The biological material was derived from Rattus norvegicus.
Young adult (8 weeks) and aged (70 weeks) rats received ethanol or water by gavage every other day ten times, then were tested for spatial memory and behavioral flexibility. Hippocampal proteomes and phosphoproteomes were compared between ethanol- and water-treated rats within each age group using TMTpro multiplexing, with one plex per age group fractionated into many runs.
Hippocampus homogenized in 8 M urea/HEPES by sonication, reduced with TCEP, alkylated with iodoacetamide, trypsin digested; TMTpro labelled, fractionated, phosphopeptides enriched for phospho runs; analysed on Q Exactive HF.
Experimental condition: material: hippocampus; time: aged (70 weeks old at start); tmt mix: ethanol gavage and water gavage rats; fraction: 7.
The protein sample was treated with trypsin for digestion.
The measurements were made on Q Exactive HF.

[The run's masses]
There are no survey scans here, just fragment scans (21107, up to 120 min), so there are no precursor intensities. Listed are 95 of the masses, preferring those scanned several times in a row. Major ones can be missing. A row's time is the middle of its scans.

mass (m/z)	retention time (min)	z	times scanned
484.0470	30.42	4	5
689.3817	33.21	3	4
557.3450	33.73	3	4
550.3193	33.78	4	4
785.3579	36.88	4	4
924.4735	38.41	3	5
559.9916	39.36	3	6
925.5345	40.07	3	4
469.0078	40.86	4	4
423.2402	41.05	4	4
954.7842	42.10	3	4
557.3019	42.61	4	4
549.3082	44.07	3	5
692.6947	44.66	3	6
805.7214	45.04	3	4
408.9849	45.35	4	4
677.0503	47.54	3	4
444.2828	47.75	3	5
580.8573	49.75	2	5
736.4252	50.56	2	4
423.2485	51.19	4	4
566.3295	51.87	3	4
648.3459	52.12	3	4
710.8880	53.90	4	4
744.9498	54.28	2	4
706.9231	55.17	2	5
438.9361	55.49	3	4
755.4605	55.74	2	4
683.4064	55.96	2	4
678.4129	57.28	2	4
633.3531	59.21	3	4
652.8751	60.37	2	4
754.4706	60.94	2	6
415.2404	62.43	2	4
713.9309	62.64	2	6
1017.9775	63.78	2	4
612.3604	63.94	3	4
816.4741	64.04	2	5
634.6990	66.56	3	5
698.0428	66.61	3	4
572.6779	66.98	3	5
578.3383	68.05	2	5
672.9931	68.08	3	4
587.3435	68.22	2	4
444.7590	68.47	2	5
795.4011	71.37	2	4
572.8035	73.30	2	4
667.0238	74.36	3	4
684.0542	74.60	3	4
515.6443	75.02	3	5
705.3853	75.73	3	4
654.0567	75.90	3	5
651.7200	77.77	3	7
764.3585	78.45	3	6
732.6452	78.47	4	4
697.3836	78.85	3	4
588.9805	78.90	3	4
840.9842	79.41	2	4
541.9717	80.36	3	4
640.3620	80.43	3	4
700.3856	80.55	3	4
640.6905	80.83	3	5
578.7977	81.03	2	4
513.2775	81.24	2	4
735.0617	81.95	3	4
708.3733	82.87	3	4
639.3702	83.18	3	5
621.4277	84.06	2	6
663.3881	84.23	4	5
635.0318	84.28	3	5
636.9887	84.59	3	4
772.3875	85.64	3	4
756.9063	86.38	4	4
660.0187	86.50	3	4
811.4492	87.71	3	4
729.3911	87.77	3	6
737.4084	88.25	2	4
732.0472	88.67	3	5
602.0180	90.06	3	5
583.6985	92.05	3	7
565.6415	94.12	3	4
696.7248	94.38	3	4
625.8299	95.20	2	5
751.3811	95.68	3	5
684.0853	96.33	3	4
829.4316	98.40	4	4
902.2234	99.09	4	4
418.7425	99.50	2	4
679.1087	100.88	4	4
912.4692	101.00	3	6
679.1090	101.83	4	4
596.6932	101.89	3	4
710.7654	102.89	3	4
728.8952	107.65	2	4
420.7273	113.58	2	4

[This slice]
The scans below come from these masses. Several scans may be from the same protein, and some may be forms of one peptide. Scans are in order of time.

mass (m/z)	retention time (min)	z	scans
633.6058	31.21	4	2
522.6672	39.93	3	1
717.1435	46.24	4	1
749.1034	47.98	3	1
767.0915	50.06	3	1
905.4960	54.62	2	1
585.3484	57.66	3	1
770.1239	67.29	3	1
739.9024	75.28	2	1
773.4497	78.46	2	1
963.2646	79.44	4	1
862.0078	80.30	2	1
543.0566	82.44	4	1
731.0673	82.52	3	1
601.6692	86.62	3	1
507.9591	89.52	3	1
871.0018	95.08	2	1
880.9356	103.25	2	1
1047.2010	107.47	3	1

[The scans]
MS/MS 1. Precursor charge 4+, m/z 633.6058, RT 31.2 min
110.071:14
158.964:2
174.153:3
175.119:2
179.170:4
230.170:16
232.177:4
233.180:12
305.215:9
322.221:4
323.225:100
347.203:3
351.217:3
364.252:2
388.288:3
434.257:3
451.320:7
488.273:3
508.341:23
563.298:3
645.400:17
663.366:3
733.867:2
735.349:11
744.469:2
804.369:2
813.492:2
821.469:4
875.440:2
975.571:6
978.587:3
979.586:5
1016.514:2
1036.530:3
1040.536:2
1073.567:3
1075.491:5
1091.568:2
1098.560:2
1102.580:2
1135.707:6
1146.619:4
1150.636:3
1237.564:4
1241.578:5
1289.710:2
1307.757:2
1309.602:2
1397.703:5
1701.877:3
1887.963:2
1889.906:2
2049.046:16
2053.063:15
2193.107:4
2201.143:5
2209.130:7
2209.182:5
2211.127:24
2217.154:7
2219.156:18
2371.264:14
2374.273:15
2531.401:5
Interpretation: no confident match

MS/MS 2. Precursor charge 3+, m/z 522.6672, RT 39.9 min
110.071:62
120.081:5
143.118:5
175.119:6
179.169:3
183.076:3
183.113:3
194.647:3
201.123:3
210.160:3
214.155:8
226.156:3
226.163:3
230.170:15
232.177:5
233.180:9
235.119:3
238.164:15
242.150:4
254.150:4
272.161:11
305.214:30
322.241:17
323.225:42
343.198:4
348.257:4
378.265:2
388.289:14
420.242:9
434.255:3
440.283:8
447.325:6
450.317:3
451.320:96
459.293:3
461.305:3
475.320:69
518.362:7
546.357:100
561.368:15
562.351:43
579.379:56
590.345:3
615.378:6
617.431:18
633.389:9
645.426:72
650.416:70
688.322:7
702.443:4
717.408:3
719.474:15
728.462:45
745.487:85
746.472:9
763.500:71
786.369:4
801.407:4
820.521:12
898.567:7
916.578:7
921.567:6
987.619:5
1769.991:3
Interpretation: (+304.21)-WRRIAQK(+304.21) [0.90]
Identified fragments: y1++ (226.16) | intact tag (305.21) | y1 (451.32) | y2-H2O (561.37) | y2-NH3 (562.35) | y2 (579.38) | y3-NH3 (633.39) | y3 (650.42) | y4-H2O (745.49) | y4-NH3 (746.47) | y4 (763.50) | b4-H2O (898.57) | b4 (916.58) | b5 (987.62)

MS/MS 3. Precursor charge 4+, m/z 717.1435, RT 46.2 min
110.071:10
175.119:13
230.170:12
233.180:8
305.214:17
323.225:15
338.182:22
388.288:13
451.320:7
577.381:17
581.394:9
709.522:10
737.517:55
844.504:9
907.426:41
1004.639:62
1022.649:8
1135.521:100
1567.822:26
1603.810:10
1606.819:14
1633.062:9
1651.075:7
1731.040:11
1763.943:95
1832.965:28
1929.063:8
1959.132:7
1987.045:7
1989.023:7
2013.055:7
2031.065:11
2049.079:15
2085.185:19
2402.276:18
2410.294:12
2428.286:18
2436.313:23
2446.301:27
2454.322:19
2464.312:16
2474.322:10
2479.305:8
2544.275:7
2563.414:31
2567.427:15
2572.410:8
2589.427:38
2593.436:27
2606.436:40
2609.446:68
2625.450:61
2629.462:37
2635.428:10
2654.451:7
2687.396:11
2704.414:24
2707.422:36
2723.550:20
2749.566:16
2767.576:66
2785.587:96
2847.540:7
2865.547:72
Interpretation: (+304.21)-K(+304.21)PTS(+79.97)PVK(+304.21)PMPQNTEYR [0.90]
Identified fragments: y1 (175.12) | intact tag (305.21) | y2 (338.18) | a1 (709.52) | b1 (737.52) | y7 (907.43) | b4-H3PO4 (1004.64) | y9 (1135.52) | y10 (1567.82) | b7-H3PO4 (1633.06) | b7 (1731.04) | y12 (1763.94) | y13-H3PO4 (1832.97) | b9 (1959.13) | y15-H3PO4 (2031.07) | precursor (2865.55)

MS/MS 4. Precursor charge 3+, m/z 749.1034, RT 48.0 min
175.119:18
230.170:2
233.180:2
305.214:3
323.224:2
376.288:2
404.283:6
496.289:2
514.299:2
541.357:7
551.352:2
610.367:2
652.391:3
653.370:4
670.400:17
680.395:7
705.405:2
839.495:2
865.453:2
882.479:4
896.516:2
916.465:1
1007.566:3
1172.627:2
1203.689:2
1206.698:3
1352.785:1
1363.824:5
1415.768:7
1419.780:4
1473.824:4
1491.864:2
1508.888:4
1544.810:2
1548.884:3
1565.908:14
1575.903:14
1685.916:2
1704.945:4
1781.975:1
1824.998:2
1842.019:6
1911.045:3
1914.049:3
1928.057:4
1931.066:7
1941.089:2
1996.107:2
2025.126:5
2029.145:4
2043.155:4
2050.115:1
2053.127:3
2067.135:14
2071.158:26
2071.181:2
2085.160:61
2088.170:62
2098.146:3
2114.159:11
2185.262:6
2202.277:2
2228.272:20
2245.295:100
Interpretation: (+304.21)-VFEGPPK(+304.21)PDEPLRR [0.99]
Identified fragments: y1 (175.12) | intact tag (305.21) | a1 (376.29) | b1 (404.28) | int EPLR (496.29) | y4 (541.36) | b2 (551.35) | y5-NH3 (653.37) | y5 (670.40) | b3 (680.40) | int PPK(+304.21)PD (839.50) | y7-NH3 (865.45) | y7 (882.48) | b7 (1363.82) | y10-NH3 (1491.86) | y10 (1508.89) | y11-NH3 (1548.88) | y11 (1565.91) | b9 (1575.90) | b10 (1704.95) | y13-NH3 (1825.00) | y13 (1842.02) | b13 (2071.18) | precursor (2245.30)

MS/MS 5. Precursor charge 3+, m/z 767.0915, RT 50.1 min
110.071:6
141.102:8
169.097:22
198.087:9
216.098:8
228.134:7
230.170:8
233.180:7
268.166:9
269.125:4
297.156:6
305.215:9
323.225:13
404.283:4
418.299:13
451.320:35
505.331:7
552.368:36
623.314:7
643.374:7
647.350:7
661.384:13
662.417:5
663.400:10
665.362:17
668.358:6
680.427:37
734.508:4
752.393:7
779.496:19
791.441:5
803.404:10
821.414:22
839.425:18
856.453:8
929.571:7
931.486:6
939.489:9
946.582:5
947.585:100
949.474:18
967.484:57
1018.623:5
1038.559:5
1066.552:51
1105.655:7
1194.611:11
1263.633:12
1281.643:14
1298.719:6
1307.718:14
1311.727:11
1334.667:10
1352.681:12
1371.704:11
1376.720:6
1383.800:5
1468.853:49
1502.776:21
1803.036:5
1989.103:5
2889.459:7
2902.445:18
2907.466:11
Interpretation: (+304.21)-LSC(+57.02)SSQVQSAPAVQTK(+304.21) [0.99]
Identified fragments: int AP-CO (141.10) | int AP (169.10) | int SQ-H2O (198.09) | int SQ (216.10) | int QV (228.13) | int PAV (268.17) | intact tag (305.22) | b1 (418.30) | y1 (451.32) | b2 (505.33) | y2 (552.37) | b3-H2O (647.35) | y3-H2O (662.42) | y3-NH3 (663.40) | b3 (665.36) | y3 (680.43) | b4 (752.39) | y4 (779.50) | b5-H2O (821.41) | b5 (839.43) | y6-H2O (929.57) | a6 (939.49) | y6 (947.59) | b6-H2O (949.47) | b6 (967.48) | y7 (1018.62) | a7 (1038.56) | b7 (1066.55) | y8 (1105.66) | b8 (1194.61) | b9-H2O (1263.63) | b9 (1281.64) | b10-H2O (1334.67) | b10 (1352.68)

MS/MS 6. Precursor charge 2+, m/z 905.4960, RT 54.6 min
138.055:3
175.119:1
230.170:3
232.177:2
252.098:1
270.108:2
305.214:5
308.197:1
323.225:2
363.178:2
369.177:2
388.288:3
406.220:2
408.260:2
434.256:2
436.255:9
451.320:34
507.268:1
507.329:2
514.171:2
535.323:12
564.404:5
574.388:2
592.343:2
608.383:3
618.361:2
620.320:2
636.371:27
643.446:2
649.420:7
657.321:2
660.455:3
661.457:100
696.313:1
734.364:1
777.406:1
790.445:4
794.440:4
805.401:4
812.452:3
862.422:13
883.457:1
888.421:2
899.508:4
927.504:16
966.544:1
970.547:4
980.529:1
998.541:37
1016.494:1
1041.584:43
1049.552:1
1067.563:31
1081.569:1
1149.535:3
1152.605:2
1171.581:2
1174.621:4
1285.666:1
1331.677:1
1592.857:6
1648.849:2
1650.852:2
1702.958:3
Interpretation: (+304.21)-EGQC(+57.02)C(+57.02)PLPLK(+304.21) [0.35]; else something else [0.65]
Identified fragments: intact tag (305.21) | int PLP (308.20) | b1 (434.26) | y1 (451.32) | y2 (564.40) | y3-H2O (643.45) | y3 (661.46) | b7 (1149.54) | y7-NH3 (1174.62)

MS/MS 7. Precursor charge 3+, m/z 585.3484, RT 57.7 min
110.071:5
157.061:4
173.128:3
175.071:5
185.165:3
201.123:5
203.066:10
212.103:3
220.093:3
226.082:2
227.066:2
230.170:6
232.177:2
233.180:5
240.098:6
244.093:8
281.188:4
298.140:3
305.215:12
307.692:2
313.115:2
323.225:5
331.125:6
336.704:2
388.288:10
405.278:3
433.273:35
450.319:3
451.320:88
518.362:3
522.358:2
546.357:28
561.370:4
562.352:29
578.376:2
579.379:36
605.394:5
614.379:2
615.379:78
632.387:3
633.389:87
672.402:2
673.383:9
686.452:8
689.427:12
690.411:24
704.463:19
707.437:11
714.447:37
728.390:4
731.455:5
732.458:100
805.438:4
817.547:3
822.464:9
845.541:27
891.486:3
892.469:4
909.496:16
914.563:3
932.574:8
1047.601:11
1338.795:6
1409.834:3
Interpretation: (+304.21)-QLSVLSDQQK(+304.21) [0.99]
Identified fragments: int LS-CO (173.13) | int SD-CO (175.07) | int LS (201.12) | int SD (203.07) | int DQ (244.09) | intact tag (305.22) | int SDQ-H2O (313.12) | int SDQ (331.13) | a1 (405.28) | b1 (433.27) | y1 (451.32) | a2 (518.36) | b2 (546.36) | y2-H2O (561.37) | y2-NH3 (562.35) | y2 (579.38) | a3 (605.39) | b3-H2O (615.38) | b3 (633.39) | y3-H2O (689.43) | y3-NH3 (690.41) | a4 (704.46) | y3 (707.44) | b4-H2O (714.45) | b4 (732.46) | y4-NH3 (805.44) | a5 (817.55) | y4 (822.46) | b5 (845.54) | y5-H2O (891.49) | y5-NH3 (892.47) | y5 (909.50) | b6-H2O (914.56) | b6 (932.57) | b7 (1047.60)

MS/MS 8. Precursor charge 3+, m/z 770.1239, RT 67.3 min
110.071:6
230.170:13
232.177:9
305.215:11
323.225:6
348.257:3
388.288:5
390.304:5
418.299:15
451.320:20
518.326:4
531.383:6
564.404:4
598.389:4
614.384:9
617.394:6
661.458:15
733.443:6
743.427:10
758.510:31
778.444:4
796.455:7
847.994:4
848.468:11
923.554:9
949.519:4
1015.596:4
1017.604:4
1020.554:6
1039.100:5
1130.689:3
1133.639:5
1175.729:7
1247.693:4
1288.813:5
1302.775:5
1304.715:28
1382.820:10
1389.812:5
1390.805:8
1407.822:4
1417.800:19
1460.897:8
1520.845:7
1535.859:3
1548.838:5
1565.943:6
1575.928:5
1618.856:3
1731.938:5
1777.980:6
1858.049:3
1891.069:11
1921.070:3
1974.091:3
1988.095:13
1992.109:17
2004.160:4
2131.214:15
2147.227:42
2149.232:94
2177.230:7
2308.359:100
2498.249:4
Interpretation: (+304.21)-ILSDDTALK(+304.21)EYK(+304.21) [0.99]
Identified fragments: intact tag (305.22) | a1 (390.30) | b1 (418.30) | y1 (451.32) | b2 (531.38) | y2 (614.38) | b4 (733.44) | y3 (743.43) | b10++ (847.99) | b5 (848.47) | b6 (949.52) | b7 (1020.55) | b8 (1133.64) | y4 (1175.73) | y5 (1288.81) | y7 (1460.90) | b9 (1565.94) | y8 (1575.93) | y10 (1777.98) | b11 (1858.05) | y11 (1891.07) | precursor (2308.36)

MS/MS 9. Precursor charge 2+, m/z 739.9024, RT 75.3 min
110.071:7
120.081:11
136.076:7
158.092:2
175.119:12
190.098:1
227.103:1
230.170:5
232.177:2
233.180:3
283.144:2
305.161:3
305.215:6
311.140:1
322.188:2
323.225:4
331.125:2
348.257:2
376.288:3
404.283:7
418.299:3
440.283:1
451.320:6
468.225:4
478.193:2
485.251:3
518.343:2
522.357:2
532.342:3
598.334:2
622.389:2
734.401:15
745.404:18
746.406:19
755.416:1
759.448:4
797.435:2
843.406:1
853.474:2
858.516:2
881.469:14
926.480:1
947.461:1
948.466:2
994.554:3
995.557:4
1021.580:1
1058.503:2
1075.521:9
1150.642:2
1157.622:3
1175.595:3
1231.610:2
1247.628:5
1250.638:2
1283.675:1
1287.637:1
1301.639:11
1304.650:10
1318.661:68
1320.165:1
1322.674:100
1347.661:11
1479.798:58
Interpretation: (+304.21)-VQSDFIYFR [0.99]
Identified fragments: imm. F (120.08) | imm. Y (136.08) | y1-NH3 (158.09) | y1 (175.12) | y2-NH3 (305.16) | intact tag (305.22) | y2 (322.19) | int QSD (331.13) | a1 (376.29) | b1 (404.28) | y3-NH3 (468.23) | int QSDF (478.19) | y3 (485.25) | b2 (532.34) | y4 (598.33) | b4 (734.40) | y5 (745.40) | y6-NH3 (843.41) | a5 (853.47) | b5 (881.47) | y7 (947.46) | b6 (994.55) | y8-NH3 (1058.50) | y8 (1075.52) | b7 (1157.62)

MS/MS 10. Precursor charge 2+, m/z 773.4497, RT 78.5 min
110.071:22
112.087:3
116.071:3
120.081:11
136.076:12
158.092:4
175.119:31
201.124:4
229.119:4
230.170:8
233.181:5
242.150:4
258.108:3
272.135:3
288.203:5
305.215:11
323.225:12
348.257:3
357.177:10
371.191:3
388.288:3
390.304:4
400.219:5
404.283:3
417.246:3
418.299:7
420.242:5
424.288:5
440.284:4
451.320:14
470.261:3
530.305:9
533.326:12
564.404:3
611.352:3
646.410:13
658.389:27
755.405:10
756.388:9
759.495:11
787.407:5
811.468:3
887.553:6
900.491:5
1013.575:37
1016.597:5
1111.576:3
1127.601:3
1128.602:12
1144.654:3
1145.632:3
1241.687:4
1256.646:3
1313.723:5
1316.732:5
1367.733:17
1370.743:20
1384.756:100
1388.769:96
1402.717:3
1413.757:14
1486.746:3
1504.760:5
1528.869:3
Interpretation: (+304.21)-LDLLQEQLNR [0.99]
Identified fragments: imm. R-NH3 (112.09) | y1-NH3 (158.09) | y1 (175.12) | y2-NH3 (272.14) | intact tag (305.22) | int LQE (371.19) | a1 (390.30) | b1 (418.30) | int DLLQ (470.26) | y4 (530.31) | b2 (533.33) | b3 (646.41) | b4 (759.50) | y6 (787.41) | b5 (887.55) | y7 (900.49) | y8 (1013.58) | b6 (1016.60) | y9-NH3 (1111.58) | y9 (1128.60) | b7 (1144.65)

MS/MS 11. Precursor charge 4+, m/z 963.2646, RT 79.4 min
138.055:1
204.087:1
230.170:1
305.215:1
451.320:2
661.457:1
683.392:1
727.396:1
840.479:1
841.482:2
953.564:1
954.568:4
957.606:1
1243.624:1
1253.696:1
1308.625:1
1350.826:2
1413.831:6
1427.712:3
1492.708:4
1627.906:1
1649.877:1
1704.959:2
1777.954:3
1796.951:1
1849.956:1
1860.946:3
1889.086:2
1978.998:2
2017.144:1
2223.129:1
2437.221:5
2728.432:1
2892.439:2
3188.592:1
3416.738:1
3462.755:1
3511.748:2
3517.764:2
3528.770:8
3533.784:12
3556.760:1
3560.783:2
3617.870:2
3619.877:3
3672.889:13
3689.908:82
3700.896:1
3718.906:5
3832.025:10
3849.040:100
Interpretation: (+304.21)-K(+304.21)LNFNSEGEAEELMVDNWRPAQPLK(+304.21) and a sodium ion in place of a proton (+21.982 Da), position not fixed by the fragments [0.40]; else something else [0.60]
Identified fragments: intact tag (305.22) | y1 (451.32) | y3 (661.46) | y6 (957.61) | y9 (1413.83) | b9 (1649.88) | b11 (1849.96) | b12 (1979.00) | b14 (2223.13) | b16 (2437.22)

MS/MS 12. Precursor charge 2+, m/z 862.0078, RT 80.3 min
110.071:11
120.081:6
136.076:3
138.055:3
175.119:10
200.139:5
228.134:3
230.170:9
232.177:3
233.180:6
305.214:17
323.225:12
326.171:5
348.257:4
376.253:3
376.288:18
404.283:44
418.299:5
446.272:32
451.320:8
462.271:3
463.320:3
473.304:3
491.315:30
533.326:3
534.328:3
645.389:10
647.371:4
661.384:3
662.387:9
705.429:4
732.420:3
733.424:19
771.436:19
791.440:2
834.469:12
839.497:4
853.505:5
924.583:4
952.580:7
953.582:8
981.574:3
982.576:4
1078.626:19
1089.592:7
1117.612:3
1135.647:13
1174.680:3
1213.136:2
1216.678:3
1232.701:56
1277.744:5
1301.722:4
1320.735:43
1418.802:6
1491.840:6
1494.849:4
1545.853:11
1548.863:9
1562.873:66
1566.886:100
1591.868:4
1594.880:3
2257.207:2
Interpretation: (+304.21)-VSPGPPIPLDIASR [0.99]
Identified fragments: y1 (175.12) | intact tag (305.21) | int PLD (326.17) | a1 (376.29) | b1 (404.28) | y4 (446.27) | int PGPPI (462.27) | a2 (463.32) | b2-H2O (473.30) | b2 (491.32) | b4 (645.39) | y7 (771.44) | b6 (839.50) | a7 (924.58) | b7 (952.58) | b7 M+1 (953.58) | y9 (981.57) | y10 (1078.63) | y11 (1135.65) | y12 (1232.70) | b10 (1277.74) | y13-H2O (1301.72)

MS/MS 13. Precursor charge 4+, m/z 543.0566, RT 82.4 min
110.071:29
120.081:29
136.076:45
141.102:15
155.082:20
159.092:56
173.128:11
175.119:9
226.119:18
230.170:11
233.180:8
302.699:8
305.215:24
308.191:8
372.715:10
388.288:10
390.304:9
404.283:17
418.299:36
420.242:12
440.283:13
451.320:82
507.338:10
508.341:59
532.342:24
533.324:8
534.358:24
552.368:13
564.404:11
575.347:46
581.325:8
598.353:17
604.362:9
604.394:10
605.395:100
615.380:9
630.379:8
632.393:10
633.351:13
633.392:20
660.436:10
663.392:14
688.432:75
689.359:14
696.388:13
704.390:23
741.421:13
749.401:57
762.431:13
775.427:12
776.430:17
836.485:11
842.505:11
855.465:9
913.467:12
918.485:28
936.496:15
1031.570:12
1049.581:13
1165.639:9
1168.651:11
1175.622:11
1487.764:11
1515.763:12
Interpretation: (+304.21)-INTESSLWSLEPGK(+304.21) [0.99]
Identified fragments: imm. W (159.09) | intact tag (305.22) | a1 (390.30) | b1 (418.30) | y1 (451.32) | y2 (508.34) | b2 (532.34) | y3 (605.40) | b3-H2O (615.38) | b3 (633.39) | y10++ (704.39) | b4 (762.43) | b6-H2O (918.49) | b6 (936.50) | b7-H2O (1031.57) | b7 (1049.58)

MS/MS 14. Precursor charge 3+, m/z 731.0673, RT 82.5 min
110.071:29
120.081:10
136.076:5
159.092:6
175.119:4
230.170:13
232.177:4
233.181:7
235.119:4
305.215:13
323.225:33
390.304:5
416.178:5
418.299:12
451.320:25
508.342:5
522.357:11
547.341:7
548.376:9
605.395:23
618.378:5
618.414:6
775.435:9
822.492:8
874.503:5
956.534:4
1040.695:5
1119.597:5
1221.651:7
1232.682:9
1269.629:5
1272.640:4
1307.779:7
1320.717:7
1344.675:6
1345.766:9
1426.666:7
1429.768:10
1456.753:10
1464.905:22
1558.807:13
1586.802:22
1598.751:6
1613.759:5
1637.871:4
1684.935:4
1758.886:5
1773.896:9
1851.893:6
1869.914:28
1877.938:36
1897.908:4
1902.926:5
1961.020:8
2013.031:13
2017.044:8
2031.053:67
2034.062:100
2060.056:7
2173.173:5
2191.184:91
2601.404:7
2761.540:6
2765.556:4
Against scan 13, the neutral mass is about 21.98 Da heavier. Recurring here: that scan's b1, y1, y2 and y3.
Interpretation: (+304.21)-INTESSLWSLEPGK(+304.21) with a sodium ion in place of a proton (+21.982 Da); the site is not settled [0.90]
Identified fragments: imm. W (159.09) | intact tag (305.22) | a1 (390.30) | b1 (418.30) | y1 (451.32) | y2 (508.34) | y3 (605.40) | y6 (956.53) | y10 (1429.77) | y11 (1558.81) | b11 (1586.80) | y13 (1773.90) | precursor (2191.18)

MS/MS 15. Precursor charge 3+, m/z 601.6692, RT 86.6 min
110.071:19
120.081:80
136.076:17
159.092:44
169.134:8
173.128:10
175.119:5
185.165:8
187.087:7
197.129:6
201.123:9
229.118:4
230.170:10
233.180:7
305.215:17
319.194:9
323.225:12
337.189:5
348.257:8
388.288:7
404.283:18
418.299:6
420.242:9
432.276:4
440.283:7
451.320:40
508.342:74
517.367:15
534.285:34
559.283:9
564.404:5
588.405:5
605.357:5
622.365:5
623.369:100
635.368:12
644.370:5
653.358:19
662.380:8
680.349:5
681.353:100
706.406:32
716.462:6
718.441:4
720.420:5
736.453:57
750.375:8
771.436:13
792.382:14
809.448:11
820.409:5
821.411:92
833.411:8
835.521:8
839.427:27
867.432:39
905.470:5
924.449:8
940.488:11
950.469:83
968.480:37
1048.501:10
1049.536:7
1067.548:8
Interpretation: (+304.21)-DGGFWTVIDGK(+304.21) [0.99]
Identified fragments: imm. F (120.08) | imm. W (159.09) | int TV-CO (173.13) | int TV (201.12) | int ID (229.12) | intact tag (305.22) | b1 (420.24) | y1 (451.32) | y2 (508.34) | b3 (534.29) | y3-H2O (605.36) | y3 (623.37) | y8++ (635.37) | a4 (653.36) | b4 (681.35) | y4-H2O (718.44) | y4 (736.45) | y5 (835.52) | b5 (867.43) | a6 (940.49) | b6-H2O (950.47) | b6 (968.48) | b7-H2O (1049.54) | b7 (1067.55)

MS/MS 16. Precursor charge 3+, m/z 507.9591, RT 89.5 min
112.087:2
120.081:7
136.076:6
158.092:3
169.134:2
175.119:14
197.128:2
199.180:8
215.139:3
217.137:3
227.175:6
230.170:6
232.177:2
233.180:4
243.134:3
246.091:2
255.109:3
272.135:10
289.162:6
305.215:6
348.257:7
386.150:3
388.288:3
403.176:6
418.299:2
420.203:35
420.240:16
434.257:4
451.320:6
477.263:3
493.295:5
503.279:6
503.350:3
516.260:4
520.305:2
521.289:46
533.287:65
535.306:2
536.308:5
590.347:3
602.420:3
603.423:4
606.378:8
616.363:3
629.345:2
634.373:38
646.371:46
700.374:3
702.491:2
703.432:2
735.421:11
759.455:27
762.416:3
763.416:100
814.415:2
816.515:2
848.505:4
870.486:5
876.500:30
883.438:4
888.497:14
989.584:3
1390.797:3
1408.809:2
Interpretation: (+304.21)-DTLELLLMNR [0.99]
Identified fragments: imm. R-NH3 (112.09) | y1-NH3 (158.09) | y1 (175.12) | int TL-H2O (197.13) | int LL-CO (199.18) | int TL (215.14) | int LL (227.18) | int LE (243.13) | int MN (246.09) | y2-NH3 (272.14) | y2 (289.16) | intact tag (305.22) | y3-NH3 (403.18) | y3 (420.20) | b1 (420.24) | a2 (493.30) | b2-H2O (503.28) | y4-NH3 (516.26) | b2 (521.29) | y4 (533.29) | a3 (606.38) | b3-H2O (616.36) | y5-NH3 (629.35) | b3 (634.37) | y5 (646.37) | a4 (735.42) | y6 (759.46) | b4 (763.42) | a5 (848.51) | y7-H2O (870.49) | b5 (876.50) | y7 (888.50) | b6 (989.58)

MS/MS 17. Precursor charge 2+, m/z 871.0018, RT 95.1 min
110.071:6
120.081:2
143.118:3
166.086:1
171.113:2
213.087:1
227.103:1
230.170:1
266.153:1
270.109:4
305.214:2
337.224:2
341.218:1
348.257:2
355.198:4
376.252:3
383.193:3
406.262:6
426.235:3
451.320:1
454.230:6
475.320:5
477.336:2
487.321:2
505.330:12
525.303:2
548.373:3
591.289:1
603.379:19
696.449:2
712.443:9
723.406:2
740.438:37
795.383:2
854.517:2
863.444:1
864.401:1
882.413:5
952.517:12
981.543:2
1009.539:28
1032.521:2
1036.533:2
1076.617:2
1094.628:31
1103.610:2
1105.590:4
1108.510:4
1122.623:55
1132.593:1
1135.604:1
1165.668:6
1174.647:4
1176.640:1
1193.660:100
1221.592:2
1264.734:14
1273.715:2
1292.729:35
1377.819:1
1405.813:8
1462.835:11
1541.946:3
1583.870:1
Interpretation: (+304.21)-AVQHPDGLAVLGIF [0.99]
Identified fragments: imm. H (110.07) | imm. F (120.08) | int GL-CO (143.12) | y1 (166.09) | int GL (171.11) | int PD (213.09) | int PDG (270.11) | intact tag (305.21) | int GLAV (341.22) | a1 (348.26) | b1 (376.25) | int PDGL (383.19) | int PDGLA (454.23) | b2 (475.32) | b3 (603.38) | a4 (712.44) | b4-NH3 (723.41) | b4 (740.44) | b6 (952.52) | a7 (981.54) | b7 (1009.54) | a8 (1094.63) | b8-NH3 (1105.59) | b8 (1122.62) | a9 (1165.67) | b9-NH3 (1176.64) | b9 (1193.66) | a10 (1264.73) | b10 (1292.73) | a11 (1377.82) | b11 (1405.81) | b12 (1462.84)

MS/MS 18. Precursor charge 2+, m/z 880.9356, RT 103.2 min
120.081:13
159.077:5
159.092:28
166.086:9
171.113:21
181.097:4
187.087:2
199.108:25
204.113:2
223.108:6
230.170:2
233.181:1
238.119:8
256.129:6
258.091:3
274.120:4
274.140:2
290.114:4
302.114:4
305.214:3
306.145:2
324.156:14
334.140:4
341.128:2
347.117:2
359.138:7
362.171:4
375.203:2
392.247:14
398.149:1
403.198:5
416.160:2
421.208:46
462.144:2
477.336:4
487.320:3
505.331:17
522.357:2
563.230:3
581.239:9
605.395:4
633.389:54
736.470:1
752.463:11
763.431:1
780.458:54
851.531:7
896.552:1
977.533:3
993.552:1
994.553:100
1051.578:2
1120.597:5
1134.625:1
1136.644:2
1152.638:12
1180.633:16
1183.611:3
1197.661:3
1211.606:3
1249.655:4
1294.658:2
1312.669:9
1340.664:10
Interpretation: (+304.21)-SIQFVDWC(+57.02)PTGF [0.99]
Identified fragments: imm. F (120.08) | int TG (159.08) | imm. W (159.09) | y1 (166.09) | int PT-CO (171.11) | int PT-H2O (181.10) | int PT (199.11) | y2 (223.11) | int PTG-H2O (238.12) | int PTG (256.13) | int C(+57.02)P (258.09) | int DW-CO (274.12) | int DW (302.11) | intact tag (305.21) | y3-H2O (306.15) | y3 (324.16) | int C(+57.02)PT-H2O (341.13) | int WC(+57.02) (347.12) | int C(+57.02)PT (359.14) | int FVD (362.17) | int QFV (375.20) | b1 (392.25) | y4-H2O (403.20) | int C(+57.02)PTG (416.16) | y4 (421.21) | int DWC(+57.02) (462.14) | a2 (477.34) | b2-H2O (487.32) | b2 (505.33) | y5-H2O (563.23) | y5 (581.24) | a3 (605.40) | b3 (633.39) | a4 (752.46) | b4-NH3 (763.43) | b4 (780.46) | b6-NH3 (977.53) | b6 (994.55) | a7 (1152.64) | b7 (1180.63) | a8 (1312.67) | b8 (1340.66)

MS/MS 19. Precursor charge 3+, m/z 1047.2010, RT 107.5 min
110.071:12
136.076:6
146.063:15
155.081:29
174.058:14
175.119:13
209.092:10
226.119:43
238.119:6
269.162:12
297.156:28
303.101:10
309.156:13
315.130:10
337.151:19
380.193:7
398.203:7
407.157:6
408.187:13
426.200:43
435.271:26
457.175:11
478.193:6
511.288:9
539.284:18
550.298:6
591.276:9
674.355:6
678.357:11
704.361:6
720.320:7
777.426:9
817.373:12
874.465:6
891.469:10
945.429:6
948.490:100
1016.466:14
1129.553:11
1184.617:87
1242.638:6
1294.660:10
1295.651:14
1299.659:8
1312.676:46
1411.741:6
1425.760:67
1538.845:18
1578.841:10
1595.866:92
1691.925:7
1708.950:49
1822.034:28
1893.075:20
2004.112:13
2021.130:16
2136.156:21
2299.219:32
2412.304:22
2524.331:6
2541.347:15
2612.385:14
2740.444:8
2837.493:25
Interpretation: (+42.01)-MEPGAAELYDQALLGILQHVGNVQDFLR [0.99]
Identified fragments: imm. H (110.07) | imm. Y (136.08) | a1 (146.06) | int PG (155.08) | b1 (174.06) | y1 (175.12) | int PGA (226.12) | int PGAA (297.16) | b2 (303.10) | int DQA (315.13) | int YDQ (407.16) | int PGAAE (426.20) | y3 (435.27) | b4 (457.18) | int YDQA (478.19) | int PGAAEL (539.28) | y4 (550.30) | y5 (678.36) | y6 (777.43) | y7 (891.47) | y8 (948.49) | y10 (1184.62) | y11-H2O (1294.66) | b24++ (1295.65) | y11 (1312.68) | y12 (1425.76) | y13 (1538.85) | y14-NH3 (1578.84) | y14 (1595.87) | y15-NH3 (1691.93) | y15 (1708.95) | y16 (1822.03) | y17 (1893.08) | y18-NH3 (2004.11) | y18 (2021.13) | y19 (2136.16) | y20 (2299.22) | y21 (2412.30) | y22-NH3 (2524.33) | y22 (2541.35) | y23 (2612.39) | y25 (2740.44) | y26 (2837.49)

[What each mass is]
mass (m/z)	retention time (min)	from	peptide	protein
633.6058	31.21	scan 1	unknown	-
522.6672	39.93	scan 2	(+304.21)-WRRIAQK(+304.21)	Herc2
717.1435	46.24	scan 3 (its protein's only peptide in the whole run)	(+304.21)-K(+304.21)PTS(+79.97)PVK(+304.21)PMPQNTEYR	Apc (rests on one peptide)
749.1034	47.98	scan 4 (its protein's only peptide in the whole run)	(+304.21)-VFEGPPK(+304.21)PDEPLRR	Nceh1 (rests on one peptide)
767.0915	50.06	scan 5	(+304.21)-LSC(+57.02)SSQVQSAPAVQTK(+304.21)	Hadhb
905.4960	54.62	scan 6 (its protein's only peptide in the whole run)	(+304.21)-EGQC(+57.02)C(+57.02)PLPLK(+304.21) (only a guess)	Histocompatibility 13 (Predicted), isoform CRA_e (A6KHQ1), if the peptide is right (rests on one peptide)
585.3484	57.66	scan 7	(+304.21)-QLSVLSDQQK(+304.21)	Xpot
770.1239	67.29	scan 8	(+304.21)-ILSDDTALK(+304.21)EYK(+304.21)	Rad23b
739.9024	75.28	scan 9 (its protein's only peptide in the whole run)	(+304.21)-VQSDFIYFR	Dennd11 (rests on one peptide)
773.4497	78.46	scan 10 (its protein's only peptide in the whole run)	(+304.21)-LDLLQEQLNR	Kcnh7 (rests on one peptide)
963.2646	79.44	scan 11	(+304.21)-K(+304.21)LNFNSEGEAEELMVDNWRPAQPLK(+304.21) + a sodium ion in place of a proton (+21.982 Da) (site open) (only a guess)	Ca2, if the peptide is right
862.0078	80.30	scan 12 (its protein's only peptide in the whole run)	(+304.21)-VSPGPPIPLDIASR	Hivep2 (rests on one peptide)
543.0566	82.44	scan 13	(+304.21)-INTESSLWSLEPGK(+304.21)	Nudcd3
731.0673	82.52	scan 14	(+304.21)-INTESSLWSLEPGK(+304.21) plus a sodium ion in place of a proton (+21.982 Da), site not determined	Nudcd3
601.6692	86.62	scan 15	(+304.21)-DGGFWTVIDGK(+304.21)	Herc2
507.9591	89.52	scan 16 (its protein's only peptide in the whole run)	(+304.21)-DTLELLLMNR	Ankrd49 (rests on one peptide)
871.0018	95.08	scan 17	(+304.21)-AVQHPDGLAVLGIF	Ca2
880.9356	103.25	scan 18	(+304.21)-SIQFVDWC(+57.02)PTGF	Tuba1b (or a close relative)
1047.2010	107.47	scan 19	(+42.01)-MEPGAAELYDQALLGILQHVGNVQDFLR	Nudcd3

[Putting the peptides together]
- Scans 2 and 15: 2 peptides of E3 ubiquitin-protein ligase HERC2 (Herc2, A0A0G2JUC9). These scans cover residues 1222-1232 and 1544-1550 of its 4836 residues.
- Scans 13, 14 and 19: 2 peptides of NudC domain containing 3 (Nudcd3, A0A8I6A4I4). These scans cover residues 1-28 and 248-261 of its 363 residues.